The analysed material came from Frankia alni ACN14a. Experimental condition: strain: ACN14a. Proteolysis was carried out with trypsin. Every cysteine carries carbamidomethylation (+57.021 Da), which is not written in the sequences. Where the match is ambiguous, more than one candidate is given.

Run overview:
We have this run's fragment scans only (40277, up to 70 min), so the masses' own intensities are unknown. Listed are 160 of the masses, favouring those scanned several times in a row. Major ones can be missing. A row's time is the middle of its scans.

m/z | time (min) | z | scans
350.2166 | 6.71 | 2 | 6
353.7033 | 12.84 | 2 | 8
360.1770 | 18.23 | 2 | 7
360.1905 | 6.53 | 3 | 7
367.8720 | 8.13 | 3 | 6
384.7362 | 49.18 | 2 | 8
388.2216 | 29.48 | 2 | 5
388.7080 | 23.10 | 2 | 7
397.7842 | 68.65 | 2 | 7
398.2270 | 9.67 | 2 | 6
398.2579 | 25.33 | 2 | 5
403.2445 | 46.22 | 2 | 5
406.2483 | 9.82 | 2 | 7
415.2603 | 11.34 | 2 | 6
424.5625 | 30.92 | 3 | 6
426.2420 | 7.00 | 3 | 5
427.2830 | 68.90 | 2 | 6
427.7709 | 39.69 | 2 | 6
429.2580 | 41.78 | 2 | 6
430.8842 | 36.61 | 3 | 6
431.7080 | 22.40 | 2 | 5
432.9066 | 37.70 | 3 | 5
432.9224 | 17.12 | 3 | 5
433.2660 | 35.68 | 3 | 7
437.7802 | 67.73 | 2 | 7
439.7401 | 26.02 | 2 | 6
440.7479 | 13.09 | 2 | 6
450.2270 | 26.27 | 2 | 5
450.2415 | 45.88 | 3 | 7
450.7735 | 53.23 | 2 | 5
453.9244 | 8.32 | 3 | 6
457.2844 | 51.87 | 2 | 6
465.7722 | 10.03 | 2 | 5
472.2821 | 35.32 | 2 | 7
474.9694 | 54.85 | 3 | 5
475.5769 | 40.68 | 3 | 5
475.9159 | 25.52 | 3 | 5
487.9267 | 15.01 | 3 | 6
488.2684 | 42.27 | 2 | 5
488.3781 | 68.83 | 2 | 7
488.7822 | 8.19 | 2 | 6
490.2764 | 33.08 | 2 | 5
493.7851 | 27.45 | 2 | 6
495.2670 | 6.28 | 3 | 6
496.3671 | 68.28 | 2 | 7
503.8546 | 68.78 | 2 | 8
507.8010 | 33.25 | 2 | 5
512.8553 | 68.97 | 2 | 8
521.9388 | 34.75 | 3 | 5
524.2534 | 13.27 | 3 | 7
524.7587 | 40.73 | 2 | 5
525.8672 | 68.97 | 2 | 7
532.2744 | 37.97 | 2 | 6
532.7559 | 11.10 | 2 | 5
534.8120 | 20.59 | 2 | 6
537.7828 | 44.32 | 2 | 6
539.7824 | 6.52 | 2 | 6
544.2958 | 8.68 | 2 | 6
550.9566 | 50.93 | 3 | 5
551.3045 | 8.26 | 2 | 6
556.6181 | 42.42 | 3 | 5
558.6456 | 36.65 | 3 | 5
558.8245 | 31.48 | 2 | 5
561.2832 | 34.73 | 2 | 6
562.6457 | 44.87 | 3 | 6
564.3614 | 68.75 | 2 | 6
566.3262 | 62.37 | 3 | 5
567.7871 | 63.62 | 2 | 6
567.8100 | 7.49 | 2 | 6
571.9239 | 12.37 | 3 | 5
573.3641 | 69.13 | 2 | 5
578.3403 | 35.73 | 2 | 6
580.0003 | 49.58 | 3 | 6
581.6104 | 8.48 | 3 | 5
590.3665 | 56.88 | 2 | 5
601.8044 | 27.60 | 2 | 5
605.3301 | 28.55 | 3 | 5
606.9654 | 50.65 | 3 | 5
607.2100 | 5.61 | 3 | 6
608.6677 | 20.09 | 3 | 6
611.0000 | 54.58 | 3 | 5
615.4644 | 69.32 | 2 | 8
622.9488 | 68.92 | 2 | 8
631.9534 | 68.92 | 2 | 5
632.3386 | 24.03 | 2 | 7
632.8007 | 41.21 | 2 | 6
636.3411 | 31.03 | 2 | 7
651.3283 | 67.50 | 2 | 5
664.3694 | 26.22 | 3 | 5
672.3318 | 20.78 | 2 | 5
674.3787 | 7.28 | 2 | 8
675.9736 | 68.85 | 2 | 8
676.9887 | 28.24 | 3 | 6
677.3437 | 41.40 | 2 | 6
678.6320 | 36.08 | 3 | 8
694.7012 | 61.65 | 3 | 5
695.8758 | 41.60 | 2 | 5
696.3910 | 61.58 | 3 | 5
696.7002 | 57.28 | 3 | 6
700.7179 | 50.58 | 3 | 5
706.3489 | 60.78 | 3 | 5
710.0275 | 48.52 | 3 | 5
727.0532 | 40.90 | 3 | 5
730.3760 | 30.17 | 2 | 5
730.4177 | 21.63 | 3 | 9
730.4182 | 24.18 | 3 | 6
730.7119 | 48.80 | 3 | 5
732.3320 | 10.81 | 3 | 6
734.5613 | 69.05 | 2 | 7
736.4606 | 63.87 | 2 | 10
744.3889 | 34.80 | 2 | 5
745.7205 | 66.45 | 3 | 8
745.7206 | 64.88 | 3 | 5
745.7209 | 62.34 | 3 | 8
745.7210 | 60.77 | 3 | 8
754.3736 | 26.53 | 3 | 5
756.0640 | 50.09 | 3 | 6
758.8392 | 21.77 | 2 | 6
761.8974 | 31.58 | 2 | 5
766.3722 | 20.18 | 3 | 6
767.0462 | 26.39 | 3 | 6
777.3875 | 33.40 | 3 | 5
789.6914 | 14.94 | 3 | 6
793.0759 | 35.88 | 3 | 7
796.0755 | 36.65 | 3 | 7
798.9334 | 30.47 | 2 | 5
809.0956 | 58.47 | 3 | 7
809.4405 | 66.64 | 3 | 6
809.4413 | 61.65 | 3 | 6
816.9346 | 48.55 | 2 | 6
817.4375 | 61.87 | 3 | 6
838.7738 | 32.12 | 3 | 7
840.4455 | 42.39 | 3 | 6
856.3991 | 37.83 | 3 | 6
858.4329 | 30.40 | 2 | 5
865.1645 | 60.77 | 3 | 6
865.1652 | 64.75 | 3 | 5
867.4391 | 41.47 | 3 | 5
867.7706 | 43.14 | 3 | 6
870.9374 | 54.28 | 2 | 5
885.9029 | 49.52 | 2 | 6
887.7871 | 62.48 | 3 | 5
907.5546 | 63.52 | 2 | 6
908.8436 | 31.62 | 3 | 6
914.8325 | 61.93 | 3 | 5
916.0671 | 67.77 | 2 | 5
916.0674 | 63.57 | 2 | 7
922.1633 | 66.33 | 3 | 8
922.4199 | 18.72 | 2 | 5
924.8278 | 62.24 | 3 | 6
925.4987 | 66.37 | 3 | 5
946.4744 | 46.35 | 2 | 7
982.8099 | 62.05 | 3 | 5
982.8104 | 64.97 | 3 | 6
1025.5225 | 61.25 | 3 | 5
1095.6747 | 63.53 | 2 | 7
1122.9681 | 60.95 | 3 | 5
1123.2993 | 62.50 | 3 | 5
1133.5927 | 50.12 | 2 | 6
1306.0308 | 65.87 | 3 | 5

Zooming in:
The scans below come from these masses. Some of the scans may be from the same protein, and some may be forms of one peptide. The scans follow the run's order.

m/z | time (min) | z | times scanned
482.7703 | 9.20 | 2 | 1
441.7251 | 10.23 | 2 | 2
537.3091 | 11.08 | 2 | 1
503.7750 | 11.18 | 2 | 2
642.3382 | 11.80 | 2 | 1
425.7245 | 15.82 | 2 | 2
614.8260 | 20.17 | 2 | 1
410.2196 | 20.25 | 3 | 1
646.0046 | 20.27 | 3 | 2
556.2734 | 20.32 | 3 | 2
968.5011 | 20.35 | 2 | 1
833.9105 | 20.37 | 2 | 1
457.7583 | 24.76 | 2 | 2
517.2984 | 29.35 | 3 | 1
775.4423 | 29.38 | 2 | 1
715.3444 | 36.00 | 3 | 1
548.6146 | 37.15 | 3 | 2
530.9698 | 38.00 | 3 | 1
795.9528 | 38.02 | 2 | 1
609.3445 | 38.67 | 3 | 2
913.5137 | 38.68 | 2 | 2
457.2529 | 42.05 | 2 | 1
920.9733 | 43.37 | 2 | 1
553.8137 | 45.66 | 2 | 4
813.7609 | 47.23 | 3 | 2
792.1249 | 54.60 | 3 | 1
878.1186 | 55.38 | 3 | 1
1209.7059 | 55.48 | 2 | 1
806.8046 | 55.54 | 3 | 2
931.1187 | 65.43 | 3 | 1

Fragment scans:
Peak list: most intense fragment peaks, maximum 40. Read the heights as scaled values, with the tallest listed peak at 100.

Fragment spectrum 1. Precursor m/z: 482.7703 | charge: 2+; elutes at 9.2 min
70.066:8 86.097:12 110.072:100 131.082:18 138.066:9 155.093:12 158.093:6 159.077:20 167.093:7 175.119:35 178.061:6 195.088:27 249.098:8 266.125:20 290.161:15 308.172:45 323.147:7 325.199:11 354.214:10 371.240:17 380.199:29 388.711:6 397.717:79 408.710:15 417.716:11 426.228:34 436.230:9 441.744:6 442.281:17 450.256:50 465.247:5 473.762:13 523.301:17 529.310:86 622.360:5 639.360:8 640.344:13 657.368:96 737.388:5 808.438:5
Assignment: LGHQSAPVR
Estimated confidence: confident
From: FMN dependent NADH:quinone oxidoreductase (azoR, Q0RN11)
Fragment annotation: y1 at 175.119, y3 at 371.240, y4 at 442.281, y5 at 529.310, y6 at 657.368, y7++ at 397.717, y8++ at 426.228, b3 at 308.172, b4 at 436.230, y1-NH3 at 158.093, y3-NH3 at 354.214, y6-H2O at 639.360, y6-NH3 at 640.344, y7-H2O++ at 388.711, y8-NH3++ at 417.716, b3-H2O at 290.161, parent-H2O++ at 473.762, int SA-CO at 131.082, int SA at 159.077, int GH-CO at 167.093, int GH at 195.088, int HQ at 266.125, int GHQ at 323.147, imm P at 70.066, imm L/I at 86.097, imm H at 110.072

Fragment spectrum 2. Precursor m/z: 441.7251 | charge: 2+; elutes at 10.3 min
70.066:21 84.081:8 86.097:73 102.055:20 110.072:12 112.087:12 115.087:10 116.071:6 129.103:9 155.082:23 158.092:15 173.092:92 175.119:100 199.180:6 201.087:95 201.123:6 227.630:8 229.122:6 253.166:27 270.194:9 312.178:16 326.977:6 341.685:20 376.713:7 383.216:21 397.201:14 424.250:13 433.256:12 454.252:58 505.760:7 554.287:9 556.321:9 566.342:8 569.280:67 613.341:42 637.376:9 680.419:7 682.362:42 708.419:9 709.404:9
Assignment: AELDAAHR
Estimated confidence: confident
From: FMN dependent NADH:quinone oxidoreductase (azoR, Q0RN11)
Fragment annotation: y1 at 175.119, y2 at 312.178, y3 at 383.216, y4 at 454.252, y4++ at 227.630, y5 at 569.280, y6 at 682.362, y6++ at 341.685, b2 at 201.087, y1-NH3 at 158.092, y7-H2O++ at 397.201, a2 at 173.092, imm L/I at 86.097, imm E at 102.055, imm H at 110.072, imm R-NH3 at 112.087
Likely co-fragmented peptide: LRGPAAAAR, charge 2, m/z 441.77; its peaks: b2 at 270.194, y6 at 556.321, b6 at 566.342, y7 at 613.341, b7 at 637.376, b8 at 708.419

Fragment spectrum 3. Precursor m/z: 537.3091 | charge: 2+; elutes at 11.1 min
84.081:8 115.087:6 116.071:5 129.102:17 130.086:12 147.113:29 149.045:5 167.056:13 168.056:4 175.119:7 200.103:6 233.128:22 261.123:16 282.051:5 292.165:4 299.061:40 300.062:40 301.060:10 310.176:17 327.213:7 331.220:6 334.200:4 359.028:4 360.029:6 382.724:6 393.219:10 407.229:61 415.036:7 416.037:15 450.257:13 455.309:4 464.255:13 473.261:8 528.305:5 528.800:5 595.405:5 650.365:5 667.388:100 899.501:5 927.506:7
Assignment: GLRKPDPYK
Estimated confidence: confident
From: Large ribosomal subunit protein uL6 (rplF, Q0RRQ6)
Fragment annotation: y1 at 147.113, y2 at 310.176, y3 at 407.229, b3 at 327.213, b4 at 455.309, b6 at 667.388, b6++ at 334.200, b7++ at 382.724, b8 at 927.506, b8++ at 464.255, y1-H2O at 129.102, y1-NH3 at 130.086, y2-H2O at 292.165, b6-NH3 at 650.365, parent-H2O++ at 528.305, parent-NH3++ at 528.800, int PY-CO at 233.128, int PY at 261.123, imm K-NH3 at 84.081

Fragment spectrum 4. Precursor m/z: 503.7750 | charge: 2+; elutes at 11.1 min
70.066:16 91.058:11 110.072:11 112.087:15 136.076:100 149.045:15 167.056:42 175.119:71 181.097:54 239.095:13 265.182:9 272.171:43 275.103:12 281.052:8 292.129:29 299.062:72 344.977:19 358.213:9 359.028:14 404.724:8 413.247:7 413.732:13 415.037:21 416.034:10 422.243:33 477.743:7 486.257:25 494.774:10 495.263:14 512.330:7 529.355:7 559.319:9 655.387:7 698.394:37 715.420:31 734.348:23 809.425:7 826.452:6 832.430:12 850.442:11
Assignment: YQGEVVRR
Estimated confidence: confident
From: Large ribosomal subunit protein uL6 (rplF, Q0RRQ6)
Fragment annotation: y1 at 175.119, y4 at 529.355, y4++ at 265.182, y6 at 715.420, y6++ at 358.213, y7++ at 422.243, b2 at 292.129, b7 at 832.430, y4-NH3 at 512.330, y6-NH3 at 698.394, y7-NH3 at 826.452, y7-NH3++ at 413.732, b2-NH3 at 275.103, parent-H2O++ at 494.774, parent-NH3++ at 495.263, imm R-NH3 at 112.087, imm Y at 136.076

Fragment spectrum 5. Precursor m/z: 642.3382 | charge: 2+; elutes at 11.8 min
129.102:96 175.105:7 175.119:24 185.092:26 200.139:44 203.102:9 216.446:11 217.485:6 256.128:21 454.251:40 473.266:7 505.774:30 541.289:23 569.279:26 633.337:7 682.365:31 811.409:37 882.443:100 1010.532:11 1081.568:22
Compared with scan 2, this peptide measures about 401.23 Da heavier. Shared peaks include that scan's y1, y4, y5 and y6.
Assignment: TTAKAELDAAHR
Estimated confidence: confident
From: FMN dependent NADH:quinone oxidoreductase (azoR, Q0RN11)
Fragment annotation: y1 at 175.119, y4 at 454.251, y5 at 569.279, y6 at 682.365, y7 at 811.409, y8 at 882.443, y9 at 1010.532, y9++ at 505.774, y10 at 1081.568, y10++ at 541.289, b2 at 203.102, b5 at 473.266, b2-H2O at 185.092, b3-H2O at 256.128, a2 at 175.105, parent-H2O++ at 633.337, int AK at 200.139

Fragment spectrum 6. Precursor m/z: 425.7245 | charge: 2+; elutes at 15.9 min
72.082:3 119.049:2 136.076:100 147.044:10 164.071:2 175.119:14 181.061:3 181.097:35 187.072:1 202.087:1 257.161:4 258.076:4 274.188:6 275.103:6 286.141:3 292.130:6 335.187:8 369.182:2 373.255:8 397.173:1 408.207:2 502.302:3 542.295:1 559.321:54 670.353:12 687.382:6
Against scan 4, the neutral mass is about 156.10 Da lighter. The peaks in common include that scan's b2 and y1. Moved by the same mass: that scan's y4 to 373.255 (y3 here), y6 to 559.321 (y5 here).
Assignment: YQGEVVR
Estimated confidence: confident
From: Large ribosomal subunit protein uL6 (rplF, Q0RRQ6)
Fragment annotation: y1 at 175.119, y2 at 274.188, y3 at 373.255, y4 at 502.302, y5 at 559.321, y6 at 687.382, b2 at 292.130, y2-NH3 at 257.161, y5-NH3 at 542.295, y6-NH3 at 670.353, y6-H2O++ at 335.187, b2-NH3 at 275.103, int GE at 187.072, int GEV at 286.141, imm V at 72.082, imm Y at 136.076

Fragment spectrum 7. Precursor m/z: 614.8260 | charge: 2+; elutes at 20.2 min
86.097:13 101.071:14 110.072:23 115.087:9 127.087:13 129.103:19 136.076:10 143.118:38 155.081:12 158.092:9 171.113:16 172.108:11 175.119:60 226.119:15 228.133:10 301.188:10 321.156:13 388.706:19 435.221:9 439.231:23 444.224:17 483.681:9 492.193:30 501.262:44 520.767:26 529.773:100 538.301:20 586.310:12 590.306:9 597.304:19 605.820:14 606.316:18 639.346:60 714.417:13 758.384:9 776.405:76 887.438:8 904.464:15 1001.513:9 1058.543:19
Assignment: GLGPQHTVTYR
Estimated confidence: confident
From: FMN dependent NADH:quinone oxidoreductase (azoR, Q0RN11)
Fragment annotation: y1 at 175.119, y3 at 439.231, y4 at 538.301, y5 at 639.346, y6 at 776.405, y6++ at 388.706, y7 at 904.464, y8 at 1001.513, y8++ at 501.262, y9 at 1058.543, y9++ at 529.773, y10++ at 586.310, b2 at 171.113, b3 at 228.133, b6 at 590.306, y1-NH3 at 158.092, y2-NH3 at 321.156, y7-NH3 at 887.438, y7-NH3++ at 444.224, y9-H2O++ at 520.767, a2 at 143.118, parent-H2O++ at 605.820, parent-NH3++ at 606.316, int GP-CO at 127.087, int GP at 155.081, int PQ at 226.119, imm L/I at 86.097, imm Q at 101.071, imm H at 110.072, imm Y at 136.076

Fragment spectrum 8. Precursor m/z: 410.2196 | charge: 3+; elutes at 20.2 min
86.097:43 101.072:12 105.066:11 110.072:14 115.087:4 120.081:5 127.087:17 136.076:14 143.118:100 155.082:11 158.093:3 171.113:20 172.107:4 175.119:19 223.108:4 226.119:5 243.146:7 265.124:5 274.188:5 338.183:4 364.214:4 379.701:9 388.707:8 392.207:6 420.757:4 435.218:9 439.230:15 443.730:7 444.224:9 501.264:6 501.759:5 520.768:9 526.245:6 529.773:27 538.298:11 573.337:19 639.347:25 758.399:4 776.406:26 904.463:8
Same neutral mass as scan 7, in a different charge state and at about the same time. Shared peaks include that scan's y3, y4, y5, y6, y6++, y7, y8++ and y9++.
Assignment: GLGPQHTVTYR
Estimated confidence: confident
From: FMN dependent NADH:quinone oxidoreductase (azoR, Q0RN11)
Fragment annotation: y1 at 175.119, y2 at 338.183, y3 at 439.230, y4 at 538.298, y5 at 639.347, y6 at 776.406, y6++ at 388.707, y7 at 904.463, y8++ at 501.264, y9++ at 529.773, b2 at 171.113, y1-NH3 at 158.093, y6-H2O at 758.399, y6-H2O++ at 379.701, y7-H2O++ at 443.730, y7-NH3++ at 444.224, y9-H2O++ at 520.768, a2 at 143.118, int GP-CO at 127.087, int GP at 155.082, int PQ at 226.119, imm L/I at 86.097, imm Q at 101.072, imm H at 110.072, imm Y at 136.076

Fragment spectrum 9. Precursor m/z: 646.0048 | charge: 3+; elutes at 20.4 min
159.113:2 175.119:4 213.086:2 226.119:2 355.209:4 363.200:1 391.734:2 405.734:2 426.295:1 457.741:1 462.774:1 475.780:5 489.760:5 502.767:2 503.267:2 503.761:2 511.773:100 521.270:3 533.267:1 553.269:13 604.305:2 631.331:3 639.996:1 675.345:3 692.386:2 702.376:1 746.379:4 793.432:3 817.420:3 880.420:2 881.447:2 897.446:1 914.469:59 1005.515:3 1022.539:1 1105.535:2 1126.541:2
Assignment: LRRPGETPDPAAAATQER
Estimated confidence: confident
From: FMN dependent NADH:quinone oxidoreductase (azoR, Q0RN11)
Fragment annotation: y1 at 175.119, y4 at 533.267, y5 at 604.305, y6 at 675.345, y7 at 746.379, y8 at 817.420, y9 at 914.469, y9++ at 457.741, y11 at 1126.541, b3 at 426.295, b6++ at 355.209, b7++ at 405.734, b9 at 1022.539, b9++ at 511.773, b12++ at 631.331, b14++ at 702.376, b17++ at 881.447, y9-NH3 at 897.446, b6-NH3 at 692.386, b7-NH3 at 793.432, b9-NH3 at 1005.515, b9-H2O++ at 502.767, parent-H2O+++ at 639.996, int PD at 213.086

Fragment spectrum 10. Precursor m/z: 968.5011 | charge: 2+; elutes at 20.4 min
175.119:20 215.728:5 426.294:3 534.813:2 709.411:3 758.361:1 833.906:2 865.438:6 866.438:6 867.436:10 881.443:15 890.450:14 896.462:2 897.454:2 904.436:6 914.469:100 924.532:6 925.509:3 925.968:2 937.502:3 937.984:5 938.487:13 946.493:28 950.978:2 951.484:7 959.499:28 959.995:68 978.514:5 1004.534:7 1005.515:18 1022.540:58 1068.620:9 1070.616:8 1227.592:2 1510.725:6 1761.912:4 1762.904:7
The same neutral mass as scan 9, in a different charge state and at about the same time. Recurring here: that scan's b3, b9, b17++, y1 and y9.
Assignment: LRRPGETPDPAAAATQER
Estimated confidence: probable
From: FMN dependent NADH:quinone oxidoreductase (azoR, Q0RN11)
Fragment annotation: y1 at 175.119, y9 at 914.469, y12 at 1227.592, y15 at 1510.725, y16++ at 833.906, b3 at 426.294, b6 at 709.411, b9 at 1022.540, b17 at 1761.912, b17++ at 881.443, y9-H2O at 896.462, y9-NH3 at 897.454, b9-H2O at 1004.534, b9-NH3 at 1005.515, parent-H2O++ at 959.499, parent-NH3++ at 959.995, b17 13C at 1762.904

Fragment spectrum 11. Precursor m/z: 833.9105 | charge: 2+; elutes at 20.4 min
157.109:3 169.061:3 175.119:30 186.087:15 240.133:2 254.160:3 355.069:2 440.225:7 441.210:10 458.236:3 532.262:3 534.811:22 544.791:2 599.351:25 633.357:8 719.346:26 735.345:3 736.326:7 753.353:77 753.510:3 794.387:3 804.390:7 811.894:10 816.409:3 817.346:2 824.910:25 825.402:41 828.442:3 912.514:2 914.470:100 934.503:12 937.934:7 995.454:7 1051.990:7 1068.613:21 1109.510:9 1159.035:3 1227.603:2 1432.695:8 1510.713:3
Compared with scan 10, the neutral mass is about 269.18 Da lighter. The peaks in common include that scan's y1, y9, y12 and y15. Shifted by that mass: that scan's b6 to 440.225 (b4 here), b9 to 753.353 (b7 here).
Assignment: RPGETPDPAAAATQER
Estimated confidence: probable
From: FMN dependent NADH:quinone oxidoreductase (azoR, Q0RN11)
Fragment annotation: y1 at 175.119, y9 at 914.470, y12 at 1227.603, y15 at 1510.713, b2 at 254.160, b4 at 440.225, b7 at 753.353, b11++ at 532.262, y1-H2O at 157.109, b7-H2O at 735.345, b7-NH3 at 736.326, parent-H2O++ at 824.910, parent-NH3++ at 825.402, int PAA at 240.133

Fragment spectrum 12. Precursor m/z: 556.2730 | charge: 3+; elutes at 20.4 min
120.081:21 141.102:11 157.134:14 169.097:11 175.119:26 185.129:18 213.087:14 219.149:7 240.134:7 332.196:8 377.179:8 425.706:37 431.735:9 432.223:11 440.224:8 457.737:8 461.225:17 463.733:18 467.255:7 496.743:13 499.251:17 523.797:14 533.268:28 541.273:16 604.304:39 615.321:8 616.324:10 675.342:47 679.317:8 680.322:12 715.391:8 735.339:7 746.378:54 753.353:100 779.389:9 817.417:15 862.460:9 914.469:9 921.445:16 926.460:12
The same neutral mass as scan 11, at another charge and at about the same time. The peaks in common include scan 11's b4, b7, y1 and y9.
Assignment: RPGETPDPAAAATQER
Estimated confidence: probable
From: FMN dependent NADH:quinone oxidoreductase (azoR, Q0RN11)
Fragment annotation: y1 at 175.119, y3 at 432.223, y4 at 533.268, y5 at 604.304, y6 at 675.342, y7 at 746.378, y8 at 817.417, y9 at 914.469, y9++ at 457.737, b4 at 440.224, b5 at 541.273, b7 at 753.353, b7++ at 377.179, b8++ at 425.706, b9 at 921.445, b9++ at 461.225, b10++ at 496.743, b7-H2O at 735.339, int PA-CO at 141.102, int PA at 169.097, int PD at 213.087, int PAA at 240.134

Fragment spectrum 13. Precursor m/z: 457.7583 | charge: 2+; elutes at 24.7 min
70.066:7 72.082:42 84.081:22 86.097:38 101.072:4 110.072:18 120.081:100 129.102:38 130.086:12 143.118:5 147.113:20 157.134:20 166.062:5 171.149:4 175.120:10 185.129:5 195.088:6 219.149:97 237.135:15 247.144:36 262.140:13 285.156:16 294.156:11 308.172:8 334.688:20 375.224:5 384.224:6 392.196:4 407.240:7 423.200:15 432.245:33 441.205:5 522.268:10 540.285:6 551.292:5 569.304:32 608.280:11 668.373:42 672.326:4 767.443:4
Assignment: FVVHGIDK
Estimated confidence: confident
From: Large ribosomal subunit protein uL6 (rplF, Q0RRQ6)
Fragment annotation: y1 at 147.113, y2 at 262.140, y3 at 375.224, y4 at 432.245, y5 at 569.304, y5++ at 285.156, y6 at 668.373, y6++ at 334.688, y7 at 767.443, y7++ at 384.224, b2 at 247.144, y1-H2O at 129.102, y1-NH3 at 130.086, y5-H2O at 551.292, a2 at 219.149, int HG at 195.088, int VH at 237.135, int VHG at 294.156, int HGI at 308.172, int VHGI at 407.240, int HGID at 423.200, imm V at 72.082, imm K-NH3 at 84.081, imm L/I at 86.097, imm H at 110.072, imm F at 120.081

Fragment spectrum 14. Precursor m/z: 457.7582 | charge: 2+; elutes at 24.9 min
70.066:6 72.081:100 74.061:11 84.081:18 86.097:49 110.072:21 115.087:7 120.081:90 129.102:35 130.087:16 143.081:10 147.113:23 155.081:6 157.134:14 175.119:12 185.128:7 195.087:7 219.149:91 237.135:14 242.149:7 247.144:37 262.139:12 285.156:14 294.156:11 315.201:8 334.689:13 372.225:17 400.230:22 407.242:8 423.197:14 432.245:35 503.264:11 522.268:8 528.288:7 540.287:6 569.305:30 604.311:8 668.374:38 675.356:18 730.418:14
Same precursor as scan 13 and at about the same time. Recurring here: that scan's b2, y1, y2, y4, y5, y5++, y6 and y6++.
Assignment: FVVHGIDK
Estimated confidence: confident
From: Large ribosomal subunit protein uL6 (rplF, Q0RRQ6)
Fragment annotation: y1 at 147.113, y2 at 262.139, y4 at 432.245, y5 at 569.305, y5++ at 285.156, y6 at 668.374, y6++ at 334.689, b2 at 247.144, b5 at 540.287, y1-H2O at 129.102, y1-NH3 at 130.087, a2 at 219.149, int HG at 195.087, int VH at 237.135, int VHG at 294.156, int VHGI at 407.242, int HGID at 423.197, imm V at 72.081, imm K-NH3 at 84.081, imm L/I at 86.097, imm H at 110.072, imm F at 120.081
Likely co-fragmented peptide: AAVFQPGAR, charge 2, m/z 458.75; its peaks: b2 at 143.081, y1 at 175.119, b3 at 242.149, y4 at 400.230, y5 at 528.288, y6 at 675.356

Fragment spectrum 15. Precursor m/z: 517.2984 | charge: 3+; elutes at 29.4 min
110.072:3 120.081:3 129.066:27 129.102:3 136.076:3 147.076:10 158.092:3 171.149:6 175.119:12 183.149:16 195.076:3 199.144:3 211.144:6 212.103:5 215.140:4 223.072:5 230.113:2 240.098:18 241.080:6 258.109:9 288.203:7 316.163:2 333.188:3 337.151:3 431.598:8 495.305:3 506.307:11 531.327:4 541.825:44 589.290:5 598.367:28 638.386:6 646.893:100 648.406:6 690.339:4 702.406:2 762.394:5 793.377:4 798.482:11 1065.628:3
Assignment: EQPLAGRPAVVVSAR
Estimated confidence: confident
From: FMN dependent NADH:quinone oxidoreductase (azoR, Q0RN11)
Fragment annotation: y1 at 175.119, y3 at 333.188, y5 at 531.327, y8 at 798.482, y10++ at 506.307, y11++ at 541.825, y12++ at 598.367, y13++ at 646.893, y13+++ at 431.598, b2 at 258.109, y1-NH3 at 158.092, y3-NH3 at 316.163, y13-NH3++ at 638.386, y14-NH3++ at 702.406, b2-H2O at 240.098, b2-NH3 at 241.080, b3-H2O at 337.151, a2 at 230.113, int AG at 129.066, int VV-CO at 171.149, int PL-CO at 183.149, int VV at 199.144, int PL at 211.144, int PLAGR at 495.305

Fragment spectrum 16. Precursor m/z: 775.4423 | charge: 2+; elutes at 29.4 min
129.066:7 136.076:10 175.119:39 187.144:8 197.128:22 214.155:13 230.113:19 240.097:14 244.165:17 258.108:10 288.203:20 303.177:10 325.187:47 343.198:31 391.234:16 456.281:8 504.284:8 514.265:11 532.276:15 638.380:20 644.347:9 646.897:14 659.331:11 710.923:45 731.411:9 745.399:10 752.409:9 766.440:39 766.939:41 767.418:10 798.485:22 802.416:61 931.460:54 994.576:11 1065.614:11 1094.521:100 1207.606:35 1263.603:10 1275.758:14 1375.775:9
The same neutral mass as scan 15, in a different charge state and at about the same time. The peaks in common include scan 15's b2, y1, y8 and y13++.
Assignment: EQPLAGRPAVVVSAR
Estimated confidence: probable
From: FMN dependent NADH:quinone oxidoreductase (azoR, Q0RN11)
Fragment annotation: y1 at 175.119, y8 at 798.485, y13++ at 646.897, y14++ at 710.923, b2 at 258.108, b7 at 752.409, b14 at 1375.775, y8-NH3++ at 391.234, y10-NH3 at 994.576, y11-NH3 at 1065.614, y13-NH3 at 1275.758, y13-NH3++ at 638.380, b2-H2O at 240.097, a2 at 230.113, parent-H2O++ at 766.440, parent-NH3++ at 766.939
Likely co-fragmented peptide: ITQIYEGTNQVQR, charge 2, m/z 775.40; its peaks: y2 at 303.177, b3 at 343.198, b4 at 456.281, y5 at 644.347, y6 at 745.399, y7 at 802.416, y8 at 931.460, y9 at 1094.521, y10 at 1207.606

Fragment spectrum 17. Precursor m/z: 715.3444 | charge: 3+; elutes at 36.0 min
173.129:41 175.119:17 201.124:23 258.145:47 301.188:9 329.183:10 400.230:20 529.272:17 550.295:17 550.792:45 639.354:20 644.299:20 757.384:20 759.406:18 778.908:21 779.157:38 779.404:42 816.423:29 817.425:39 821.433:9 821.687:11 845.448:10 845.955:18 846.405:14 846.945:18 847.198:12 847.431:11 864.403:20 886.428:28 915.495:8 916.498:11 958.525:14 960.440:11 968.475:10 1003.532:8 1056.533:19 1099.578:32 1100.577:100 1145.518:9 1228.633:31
Assignment: SDGRDTTLNQGLELDEPQR
Estimated confidence: confident
From: Phytanoyl-CoA dioxygenase (FRAAL0297, Q0RTX3)
Fragment annotation: y1 at 175.119, y3 at 400.230, y4 at 529.272, y5 at 644.299, y6 at 757.384, y7 at 886.428, y9 at 1056.533, b9 at 960.440, b11 at 1145.518, int TLN at 329.183

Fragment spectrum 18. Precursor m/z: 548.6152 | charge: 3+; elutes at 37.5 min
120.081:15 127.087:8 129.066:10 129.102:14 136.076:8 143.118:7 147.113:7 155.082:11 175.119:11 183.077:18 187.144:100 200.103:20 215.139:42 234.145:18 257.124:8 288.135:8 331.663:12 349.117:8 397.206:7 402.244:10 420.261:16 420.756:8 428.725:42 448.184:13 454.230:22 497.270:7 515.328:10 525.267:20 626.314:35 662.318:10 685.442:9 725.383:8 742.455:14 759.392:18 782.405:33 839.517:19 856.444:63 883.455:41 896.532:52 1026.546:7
Assignment: TLVSNM[+15.9949]VTGVTAGYSK
Estimated confidence: confident
From: Large ribosomal subunit protein uL6 (rplF, Q0RRQ6)
Fragment annotation: y1 at 147.113, y2 at 234.145, y3 at 397.206, y4 at 454.230, y5 at 525.267, y6 at 626.314, y7 at 725.383, y8 at 782.405, y9 at 883.455, b2 at 215.139, b6 at 662.318, y1-H2O at 129.102, b5-H2O at 497.270, a2 at 187.144, int AG at 129.066, int SNM[+15.9949] at 349.117, int VSNM[+15.9949] at 448.184, imm Y at 136.076

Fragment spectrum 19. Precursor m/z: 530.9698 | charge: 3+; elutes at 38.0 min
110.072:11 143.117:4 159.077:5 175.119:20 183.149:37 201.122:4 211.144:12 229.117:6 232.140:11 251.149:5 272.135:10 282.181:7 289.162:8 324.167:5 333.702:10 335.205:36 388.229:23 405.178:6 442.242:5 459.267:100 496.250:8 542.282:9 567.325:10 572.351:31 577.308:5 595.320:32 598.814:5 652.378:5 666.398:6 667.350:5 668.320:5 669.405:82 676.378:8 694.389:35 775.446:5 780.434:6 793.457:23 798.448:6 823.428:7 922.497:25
Assignment: GTLSHVVVEPIAVNR
Estimated confidence: confident
From: Large ribosomal subunit protein uL6 (rplF, Q0RRQ6)
Fragment annotation: y1 at 175.119, y2 at 289.162, y3 at 388.229, y4 at 459.267, y5 at 572.351, y6 at 669.405, y6++ at 335.205, y7 at 798.448, b2 at 159.077, b5 at 496.250, b6 at 595.320, b7 at 694.389, b8 at 793.457, b9 at 922.497, y2-NH3 at 272.135, y4-NH3 at 442.242, y6-NH3 at 652.378, y7-H2O at 780.434, b6-H2O at 577.308, b7-H2O at 676.378, b8-H2O at 775.446, a6 at 567.325, a7 at 666.398, int PI-CO at 183.149, int LS at 201.122, int PI at 211.144, int VE at 229.117, int PIA at 282.181, int SHV at 324.167, imm H at 110.072

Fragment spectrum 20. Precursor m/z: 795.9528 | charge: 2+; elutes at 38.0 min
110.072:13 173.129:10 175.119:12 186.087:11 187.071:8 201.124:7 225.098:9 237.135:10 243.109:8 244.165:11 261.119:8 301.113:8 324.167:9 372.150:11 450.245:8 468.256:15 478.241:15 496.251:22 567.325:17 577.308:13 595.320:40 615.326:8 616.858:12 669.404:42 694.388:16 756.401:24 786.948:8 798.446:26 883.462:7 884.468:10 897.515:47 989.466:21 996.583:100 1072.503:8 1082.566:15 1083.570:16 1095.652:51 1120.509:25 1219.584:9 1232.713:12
Same neutral mass as scan 19, in a different charge state and at about the same time. Recurring here: that scan's b5, b6, b7, y1, y6 and y7.
Assignment: GTLSHVVVEPIAVNR
Estimated confidence: confident
From: Large ribosomal subunit protein uL6 (rplF, Q0RRQ6)
Fragment annotation: y1 at 175.119, y6 at 669.404, y7 at 798.446, y8 at 897.515, y9 at 996.583, y10 at 1095.652, y11 at 1232.713, y11++ at 616.858, b5 at 496.251, b6 at 595.320, b7 at 694.388, b5-H2O at 478.241, b6-H2O at 577.308, a3 at 244.165, a5 at 468.256, a6 at 567.325, parent-H2O++ at 786.948, int LS-CO at 173.129, int LS at 201.124, int SH at 225.098, int HV at 237.135, int SHV at 324.167, imm H at 110.072
Likely co-fragmented peptide: ADGQVMSTADWNAPK, charge 2, m/z 795.86; its peaks: b2 at 187.071, b4 at 372.150, y5 at 615.326, y9 at 989.466, y10 at 1120.509, y11 at 1219.584

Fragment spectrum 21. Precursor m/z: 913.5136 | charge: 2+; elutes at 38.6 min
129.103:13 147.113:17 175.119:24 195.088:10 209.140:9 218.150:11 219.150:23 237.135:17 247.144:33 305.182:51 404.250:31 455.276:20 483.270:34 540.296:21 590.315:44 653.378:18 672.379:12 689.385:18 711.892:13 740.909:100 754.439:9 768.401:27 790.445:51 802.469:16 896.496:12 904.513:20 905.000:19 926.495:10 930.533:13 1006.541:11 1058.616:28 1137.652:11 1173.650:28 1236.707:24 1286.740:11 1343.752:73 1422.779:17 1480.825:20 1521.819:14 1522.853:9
Against scan 13, this peptide measures about 911.51 Da heavier. Recurring here: that scan's b2 and y1. Shifted by that mass, divided by the ion's charge: that scan's y2 to 1173.650 (y11 here), y3 to 1286.740 (y12 here), y4 to 1343.752 (y13 here), y5 to 1480.825 (y14 here), y5++ to 740.909 (y14++ here).
Assignment: FVVHGIDKQLVGEVSAK
Estimated confidence: confident
From: Large ribosomal subunit protein uL6 (rplF, Q0RRQ6)
Fragment annotation: y1 at 147.113, y2 at 218.150, y3 at 305.182, y4 at 404.250, y6 at 590.315, y7 at 689.385, y8 at 802.469, y9 at 930.533, y10 at 1058.616, y11 at 1173.650, y12 at 1286.740, y13 at 1343.752, y13++ at 672.379, y14 at 1480.825, y14++ at 740.909, y15++ at 790.445, b2 at 247.144, b4 at 483.270, b5 at 540.296, b6 at 653.378, b7 at 768.401, b8 at 896.496, b10 at 1137.652, b11 at 1236.707, b13 at 1422.779, b13++ at 711.892, y1-H2O at 129.103, b9-H2O at 1006.541, a2 at 219.150, a4 at 455.276, parent-H2O++ at 904.513, parent-NH3++ at 905.000, int HG at 195.088, int VH-CO at 209.140, int VH at 237.135

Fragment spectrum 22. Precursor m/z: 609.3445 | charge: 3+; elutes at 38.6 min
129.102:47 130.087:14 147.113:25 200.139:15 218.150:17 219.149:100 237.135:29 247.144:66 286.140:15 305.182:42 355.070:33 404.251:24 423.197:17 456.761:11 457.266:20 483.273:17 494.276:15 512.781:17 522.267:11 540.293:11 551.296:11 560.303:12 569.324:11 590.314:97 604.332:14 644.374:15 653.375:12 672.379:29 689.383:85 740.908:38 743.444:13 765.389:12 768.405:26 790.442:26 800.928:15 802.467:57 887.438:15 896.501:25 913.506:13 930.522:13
Same neutral mass as scan 21, at another charge and at about the same time. Shared peaks include that scan's y4, y6, y7, y8, y9, y13++, y14++ and y15++.
Assignment: FVVHGIDKQLVGEVSAK
Estimated confidence: confident
From: Large ribosomal subunit protein uL6 (rplF, Q0RRQ6)
Fragment annotation: y1 at 147.113, y2 at 218.150, y3 at 305.182, y4 at 404.251, y6 at 590.314, y7 at 689.383, y8 at 802.467, y9 at 930.522, y13++ at 672.379, y14++ at 740.908, y14+++ at 494.276, y15++ at 790.442, b2 at 247.144, b4 at 483.273, b5 at 540.293, b6 at 653.375, b7 at 768.405, b8 at 896.501, b9++ at 512.781, b10++ at 569.324, y1-H2O at 129.102, y1-NH3 at 130.087, y2-H2O at 200.139, y9-NH3 at 913.506, y9-H2O++ at 456.761, a2 at 219.149, int VH at 237.135, int GID at 286.140, int HGID at 423.197

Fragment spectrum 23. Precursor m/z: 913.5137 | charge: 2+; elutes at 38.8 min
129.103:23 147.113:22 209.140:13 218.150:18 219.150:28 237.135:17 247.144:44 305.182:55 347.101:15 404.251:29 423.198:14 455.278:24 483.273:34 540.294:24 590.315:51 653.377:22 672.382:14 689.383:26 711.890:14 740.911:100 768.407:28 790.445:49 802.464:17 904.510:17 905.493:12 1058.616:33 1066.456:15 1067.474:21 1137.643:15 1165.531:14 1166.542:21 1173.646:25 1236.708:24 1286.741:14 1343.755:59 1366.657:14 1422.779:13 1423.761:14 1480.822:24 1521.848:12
Same precursor as scan 21 and at about the same time. Recurring here: that scan's y10, y11, y12, y13, y13++, y14, y14++ and y15++.
Assignment: FVVHGIDKQLVGEVSAK
Estimated confidence: confident
From: Large ribosomal subunit protein uL6 (rplF, Q0RRQ6)
Fragment annotation: y1 at 147.113, y2 at 218.150, y3 at 305.182, y4 at 404.251, y6 at 590.315, y7 at 689.383, y8 at 802.464, y10 at 1058.616, y11 at 1173.646, y12 at 1286.741, y13 at 1343.755, y13++ at 672.382, y14 at 1480.822, y14++ at 740.911, y15++ at 790.445, b2 at 247.144, b4 at 483.273, b5 at 540.294, b6 at 653.377, b7 at 768.407, b10 at 1137.643, b11 at 1236.708, b13 at 1422.779, b13++ at 711.890, b14 at 1521.848, y1-H2O at 129.103, a2 at 219.150, a4 at 455.278, parent-H2O++ at 904.510, int VH-CO at 209.140, int VH at 237.135, int HGID at 423.198

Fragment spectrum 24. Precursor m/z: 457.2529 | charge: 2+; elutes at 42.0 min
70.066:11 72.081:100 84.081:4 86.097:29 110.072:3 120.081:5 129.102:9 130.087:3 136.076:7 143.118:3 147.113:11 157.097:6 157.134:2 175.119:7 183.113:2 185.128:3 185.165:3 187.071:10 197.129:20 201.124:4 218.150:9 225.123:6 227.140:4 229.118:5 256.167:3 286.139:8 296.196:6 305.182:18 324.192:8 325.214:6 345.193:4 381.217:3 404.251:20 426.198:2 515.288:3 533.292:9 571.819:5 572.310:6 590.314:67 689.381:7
Compared with scan 22, the neutral mass is about 912.52 Da lighter. Recurring here: that scan's y1, y2, y3, y4, y6 and y7.
Assignment: [-17.0265]-QLVGEVSAK
Estimated confidence: confident
From: Large ribosomal subunit protein uL6 (rplF, Q0RRQ6)
Fragment annotation: y1 at 147.113, y2 at 218.150, y3 at 305.182, y4 at 404.251, y5 at 533.292, y6 at 590.314, y7 at 689.381, y7++ at 345.193, b2 at 225.123, b3 at 324.192, b4 at 381.217, y1-H2O at 129.102, y1-NH3 at 130.087, y2-NH3 at 201.124, y5-H2O at 515.288, a2 at 197.129, a3 at 296.196, int VG at 157.097, int GE at 187.071, int EV at 229.118, int VGE at 286.139, imm V at 72.081, imm K-NH3 at 84.081, imm L/I at 86.097

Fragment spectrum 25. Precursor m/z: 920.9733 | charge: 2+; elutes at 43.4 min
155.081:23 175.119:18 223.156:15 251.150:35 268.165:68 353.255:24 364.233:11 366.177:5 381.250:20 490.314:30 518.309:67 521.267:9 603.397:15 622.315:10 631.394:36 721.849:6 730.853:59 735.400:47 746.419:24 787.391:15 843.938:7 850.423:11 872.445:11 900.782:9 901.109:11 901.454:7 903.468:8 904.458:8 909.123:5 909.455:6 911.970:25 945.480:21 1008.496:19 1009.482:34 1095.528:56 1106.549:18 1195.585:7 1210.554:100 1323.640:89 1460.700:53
Assignment: PGLLHLDSSADLTGSTTR
Estimated confidence: confident
From: FMN dependent NADH:quinone oxidoreductase (azoR, Q0RN11)
Fragment annotation: y1 at 175.119, y5 at 521.267, y6 at 622.315, y7 at 735.400, y8 at 850.423, y10 at 1008.496, y11 at 1095.528, y12 at 1210.554, y13 at 1323.640, y14 at 1460.700, y14++ at 730.853, y15++ at 787.391, y16++ at 843.938, y17++ at 872.445, b2 at 155.081, b3 at 268.165, b4 at 381.250, b5 at 518.309, b6 at 631.394, b7 at 746.419, b11 at 1106.549, y14-H2O++ at 721.849, a4 at 353.255, a5 at 490.314, a6 at 603.397, parent-H2O++ at 911.970, int LH-CO at 223.156, int LH at 251.150, int LLH at 364.233, int HLD at 366.177

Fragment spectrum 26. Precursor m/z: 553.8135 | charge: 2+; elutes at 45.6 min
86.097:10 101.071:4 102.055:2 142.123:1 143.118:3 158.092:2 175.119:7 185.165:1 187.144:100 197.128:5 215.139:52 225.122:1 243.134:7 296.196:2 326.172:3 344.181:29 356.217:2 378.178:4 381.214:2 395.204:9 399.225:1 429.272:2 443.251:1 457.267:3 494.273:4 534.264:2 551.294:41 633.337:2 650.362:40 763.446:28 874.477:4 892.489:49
Assignment: TLEIVGVGYR
Estimated confidence: confident
From: Large ribosomal subunit protein uL6 (rplF, Q0RRQ6)
Fragment annotation: y1 at 175.119, y3 at 395.204, y4 at 494.273, y5 at 551.294, y6 at 650.362, y7 at 763.446, y8 at 892.489, b2 at 215.139, b3 at 344.181, b4 at 457.267, y1-NH3 at 158.092, y3-NH3 at 378.178, y5-NH3 at 534.264, y6-NH3 at 633.337, y8-H2O at 874.477, b2-H2O at 197.128, b3-H2O at 326.172, a2 at 187.144, a4 at 429.272, int LE-H2O at 225.122, int LE at 243.134, int LEI at 356.217, int EIVG at 399.225, imm L/I at 86.097, imm E at 102.055

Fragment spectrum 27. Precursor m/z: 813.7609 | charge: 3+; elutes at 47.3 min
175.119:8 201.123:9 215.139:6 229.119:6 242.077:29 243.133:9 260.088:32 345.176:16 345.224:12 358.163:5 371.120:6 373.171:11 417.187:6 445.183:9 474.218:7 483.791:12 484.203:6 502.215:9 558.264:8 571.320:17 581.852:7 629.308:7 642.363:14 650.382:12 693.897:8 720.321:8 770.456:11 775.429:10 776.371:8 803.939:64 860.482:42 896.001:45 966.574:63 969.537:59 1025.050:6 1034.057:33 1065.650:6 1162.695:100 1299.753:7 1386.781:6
Assignment: GSDLEFALGYSHPVPVKAPEGIR
Estimated confidence: confident
From: Large ribosomal subunit protein uL6 (rplF, Q0RRQ6)
Fragment annotation: y1 at 175.119, y3 at 345.224, y5 at 571.320, y6 at 642.363, y7 at 770.456, y9 at 966.574, y9++ at 483.791, y10 at 1065.650, y11 at 1162.695, y11++ at 581.852, y12 at 1299.753, y12++ at 650.382, y13 at 1386.781, y13++ at 693.897, y14++ at 775.429, y15++ at 803.939, y16++ at 860.482, y17++ at 896.001, y18++ at 969.537, y19++ at 1034.057, b3 at 260.088, b4 at 373.171, b5 at 502.215, b7 at 720.321, y19-H2O++ at 1025.050, b3-H2O at 242.077, b5-H2O at 484.203, a4 at 345.176, a5 at 474.218, int DL-CO at 201.123, int LE-CO at 215.139, int DL at 229.119, int LE at 243.133, int DLE at 358.163, int GYSH at 445.183

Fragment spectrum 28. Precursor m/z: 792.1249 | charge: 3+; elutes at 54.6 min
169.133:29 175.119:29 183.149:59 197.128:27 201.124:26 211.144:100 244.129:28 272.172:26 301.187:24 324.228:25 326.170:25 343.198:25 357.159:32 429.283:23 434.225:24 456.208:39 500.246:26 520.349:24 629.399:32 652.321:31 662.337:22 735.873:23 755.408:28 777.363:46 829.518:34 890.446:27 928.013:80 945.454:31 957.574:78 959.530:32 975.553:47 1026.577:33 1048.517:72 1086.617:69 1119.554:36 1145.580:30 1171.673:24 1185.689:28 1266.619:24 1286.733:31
Assignment: LPIPVPSGVDITVEGATVTVKGPK
Estimated confidence: confident
From: Large ribosomal subunit protein uL6 (rplF, Q0RRQ6)
Fragment annotation: y3 at 301.187, y4 at 429.283, y6 at 629.399, y8 at 829.518, y10 at 957.574, y11 at 1086.617, y12 at 1185.689, y13 at 1286.733, y19++ at 928.013, b2 at 211.144, b3 at 324.228, b5 at 520.349, b10 at 975.553, b12-H2O at 1171.673, a2 at 183.149, int PV-CO at 169.133, int PV at 197.128, int TV at 201.124, int PSGVD at 456.208
Likely co-fragmented peptide: SVGVVANQPMQFAGTLDIDASEK, charge 3, m/z 793.06; its peaks: b3 at 244.129, b4 at 343.198, y4 at 434.225, y6 at 662.337, b8 at 755.408, y7 at 777.363, y8 at 890.446, y10 at 1048.517, y11 at 1119.554, y12 at 1266.619

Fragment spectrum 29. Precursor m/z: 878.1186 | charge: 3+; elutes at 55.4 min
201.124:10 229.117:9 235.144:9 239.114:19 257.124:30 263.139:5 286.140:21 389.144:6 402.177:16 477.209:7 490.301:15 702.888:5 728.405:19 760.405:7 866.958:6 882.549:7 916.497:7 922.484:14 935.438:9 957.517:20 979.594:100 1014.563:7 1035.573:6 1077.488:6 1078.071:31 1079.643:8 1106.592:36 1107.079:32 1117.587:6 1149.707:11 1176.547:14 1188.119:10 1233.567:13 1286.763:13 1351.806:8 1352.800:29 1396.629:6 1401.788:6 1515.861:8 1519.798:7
Assignment: GAQYGPGSPTAGWDHAVPPVELVLGR at M+1
Estimated confidence: probable
From: FMN dependent NADH:quinone oxidoreductase (azoR, Q0RN11)
Fragment annotation: y8 at 882.549, y9 at 979.594, y9++ at 490.301, y11 at 1149.707, y12 at 1286.763, y13 at 1401.788, y18++ at 957.517, y21++ at 1078.071, y22++ at 1106.592, y23++ at 1188.119, b3 at 257.124, b5 at 477.209, b3-H2O at 239.114, b4-H2O at 402.177, int VE-CO at 201.124, int VE at 229.117, int SPT at 286.140

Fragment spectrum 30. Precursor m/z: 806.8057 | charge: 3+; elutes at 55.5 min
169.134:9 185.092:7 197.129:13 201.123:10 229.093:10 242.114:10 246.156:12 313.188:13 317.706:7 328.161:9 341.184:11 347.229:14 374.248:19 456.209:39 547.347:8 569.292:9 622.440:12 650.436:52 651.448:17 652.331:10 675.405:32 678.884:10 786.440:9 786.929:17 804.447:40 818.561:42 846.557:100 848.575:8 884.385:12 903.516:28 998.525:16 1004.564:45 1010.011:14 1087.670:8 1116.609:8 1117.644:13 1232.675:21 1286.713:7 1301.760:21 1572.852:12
Assignment: IGRLPIPVPSGVDITVEGATVTVK
Estimated confidence: confident
From: Large ribosomal subunit protein uL6 (rplF, Q0RRQ6)
Fragment annotation: y3 at 347.229, y5 at 547.347, y7 at 675.405, y8 at 804.447, y9 at 903.516, y10 at 1004.564, y11 at 1117.644, y12 at 1232.675, y16 at 1572.852, y16++ at 786.929, b6 at 650.436, b7++ at 374.248, b8 at 846.557, b11 at 1087.670, b13 at 1301.760, y8-H2O at 786.440, a6 at 622.440, a8 at 818.561, int PV-CO at 169.134, int PS at 185.092, int PV at 197.129, int TV at 201.123, int PSG at 242.114, int VPSG at 341.184, int PSGVD at 456.209, int PSGVDI at 569.292

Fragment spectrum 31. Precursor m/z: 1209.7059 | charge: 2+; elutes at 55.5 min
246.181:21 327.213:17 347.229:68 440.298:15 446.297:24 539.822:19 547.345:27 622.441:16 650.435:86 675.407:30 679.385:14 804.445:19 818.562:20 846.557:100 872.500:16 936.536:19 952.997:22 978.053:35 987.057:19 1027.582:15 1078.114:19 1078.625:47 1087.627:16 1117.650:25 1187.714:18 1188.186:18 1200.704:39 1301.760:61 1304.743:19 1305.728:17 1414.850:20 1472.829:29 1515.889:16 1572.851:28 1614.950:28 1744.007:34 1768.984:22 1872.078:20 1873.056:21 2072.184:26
The same neutral mass as scan 30, at another charge and at about the same time. Recurring here: scan 30's b8, b13, y3, y5, y7, y8, y11 and y16.
Assignment: IGRLPIPVPSGVDITVEGATVTVK
Estimated confidence: confident
From: Large ribosomal subunit protein uL6 (rplF, Q0RRQ6)
Fragment annotation: y2 at 246.181, y3 at 347.229, y4 at 446.297, y5 at 547.345, y7 at 675.407, y8 at 804.445, y11 at 1117.650, y16 at 1572.851, y18 at 1768.984, b3 at 327.213, b4 at 440.298, b6 at 650.435, b8 at 846.557, b13 at 1301.760, b14 at 1414.850, b15 at 1515.889, b16 at 1614.950, b17 at 1744.007, b17++ at 872.500, b19 at 1872.078, b19++ at 936.536, b20++ at 987.057, b21 at 2072.184, b20-H2O++ at 978.053, b21-H2O++ at 1027.582, b22-H2O++ at 1078.114, a6 at 622.441, a8 at 818.562, parent-H2O++ at 1200.704, b22-H2O++ 13C at 1078.625

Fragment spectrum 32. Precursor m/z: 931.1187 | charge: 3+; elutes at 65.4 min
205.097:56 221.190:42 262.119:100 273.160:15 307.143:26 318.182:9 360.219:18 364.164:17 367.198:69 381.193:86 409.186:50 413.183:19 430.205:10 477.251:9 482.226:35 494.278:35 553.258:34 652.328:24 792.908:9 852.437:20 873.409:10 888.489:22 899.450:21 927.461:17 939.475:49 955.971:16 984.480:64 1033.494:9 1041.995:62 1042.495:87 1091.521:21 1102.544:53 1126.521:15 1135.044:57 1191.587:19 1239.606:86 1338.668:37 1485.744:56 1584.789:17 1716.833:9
Assignment: no peptide assigned
Some peaks fit a peptide that may have been co-isolated: GFGFISVDGGGPDVFVHYSSIVADGYK, charge 3, m/z 930.78; its peaks: b2 at 205.097, b3 at 262.119, y3 at 367.198, b4 at 409.186, y4 at 482.226, y5 at 553.258, y6 at 652.328, y9 at 939.475, b12 at 1091.521, y10 at 1102.544, y11 at 1239.606, y12 at 1338.668, y13 at 1485.744

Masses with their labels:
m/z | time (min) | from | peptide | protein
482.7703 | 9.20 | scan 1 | LGHQSAPVR | azoR
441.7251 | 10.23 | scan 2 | AELDAAHR | azoR
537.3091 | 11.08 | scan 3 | GLRKPDPYK | rplF
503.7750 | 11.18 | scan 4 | YQGEVVRR | rplF
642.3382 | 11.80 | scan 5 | TTAKAELDAAHR | azoR
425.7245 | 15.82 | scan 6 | YQGEVVR | rplF
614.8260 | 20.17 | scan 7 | GLGPQHTVTYR | azoR
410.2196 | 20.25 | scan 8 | GLGPQHTVTYR | azoR
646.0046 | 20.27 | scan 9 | LRRPGETPDPAAAATQER | azoR
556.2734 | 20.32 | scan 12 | RPGETPDPAAAATQER | azoR
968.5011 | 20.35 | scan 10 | LRRPGETPDPAAAATQER | azoR
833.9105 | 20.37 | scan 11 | RPGETPDPAAAATQER | azoR
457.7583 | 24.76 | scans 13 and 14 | FVVHGIDK | rplF
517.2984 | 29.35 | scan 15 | EQPLAGRPAVVVSAR | azoR
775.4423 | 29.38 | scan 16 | EQPLAGRPAVVVSAR | azoR
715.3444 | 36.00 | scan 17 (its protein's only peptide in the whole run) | SDGRDTTLNQGLELDEPQR | Phytanoyl-CoA dioxygenase (Q0RTX3) (rests on one peptide)
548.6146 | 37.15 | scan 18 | TLVSNM[+15.9949]VTGVTAGYSK | rplF
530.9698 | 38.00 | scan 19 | GTLSHVVVEPIAVNR | rplF
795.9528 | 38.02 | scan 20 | GTLSHVVVEPIAVNR | rplF
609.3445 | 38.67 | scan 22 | FVVHGIDKQLVGEVSAK | rplF
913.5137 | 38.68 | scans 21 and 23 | FVVHGIDKQLVGEVSAK | rplF
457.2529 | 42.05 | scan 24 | [-17.0265]-QLVGEVSAK | rplF
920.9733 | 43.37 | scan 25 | PGLLHLDSSADLTGSTTR | azoR
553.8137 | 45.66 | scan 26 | TLEIVGVGYR | rplF
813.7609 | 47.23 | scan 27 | GSDLEFALGYSHPVPVKAPEGIR | rplF
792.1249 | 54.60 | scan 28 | LPIPVPSGVDITVEGATVTVKGPK | rplF
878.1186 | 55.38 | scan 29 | GAQYGPGSPTAGWDHAVPPVELVLGR at M+1 | azoR
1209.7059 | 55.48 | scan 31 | IGRLPIPVPSGVDITVEGATVTVK | rplF
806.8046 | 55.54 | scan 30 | IGRLPIPVPSGVDITVEGATVTVK | rplF
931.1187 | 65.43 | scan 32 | unassigned | -

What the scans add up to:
- Scans 1, 2, 5, 7, 8, 9, 10, 11, 12, 15, 16, 25 and 29: 9 peptides of FMN dependent NADH:quinone oxidoreductase (azoR, Q0RN11). These scans cover residues 2-19, 31-41, 62-79, 125-165, 192-203 and 212-220 of its 220 residues.
- Scans 3, 4, 6, 13, 14, 18, 19, 20, 21, 22, 23, 24, 26, 27, 28, 30 and 31: 12 peptides of Large ribosomal subunit protein uL6 (rplF, Q0RRQ6). These scans cover residues 4-45, 70-95, 100-122, 131-147, 150-158 and 164-171 of its 178 residues.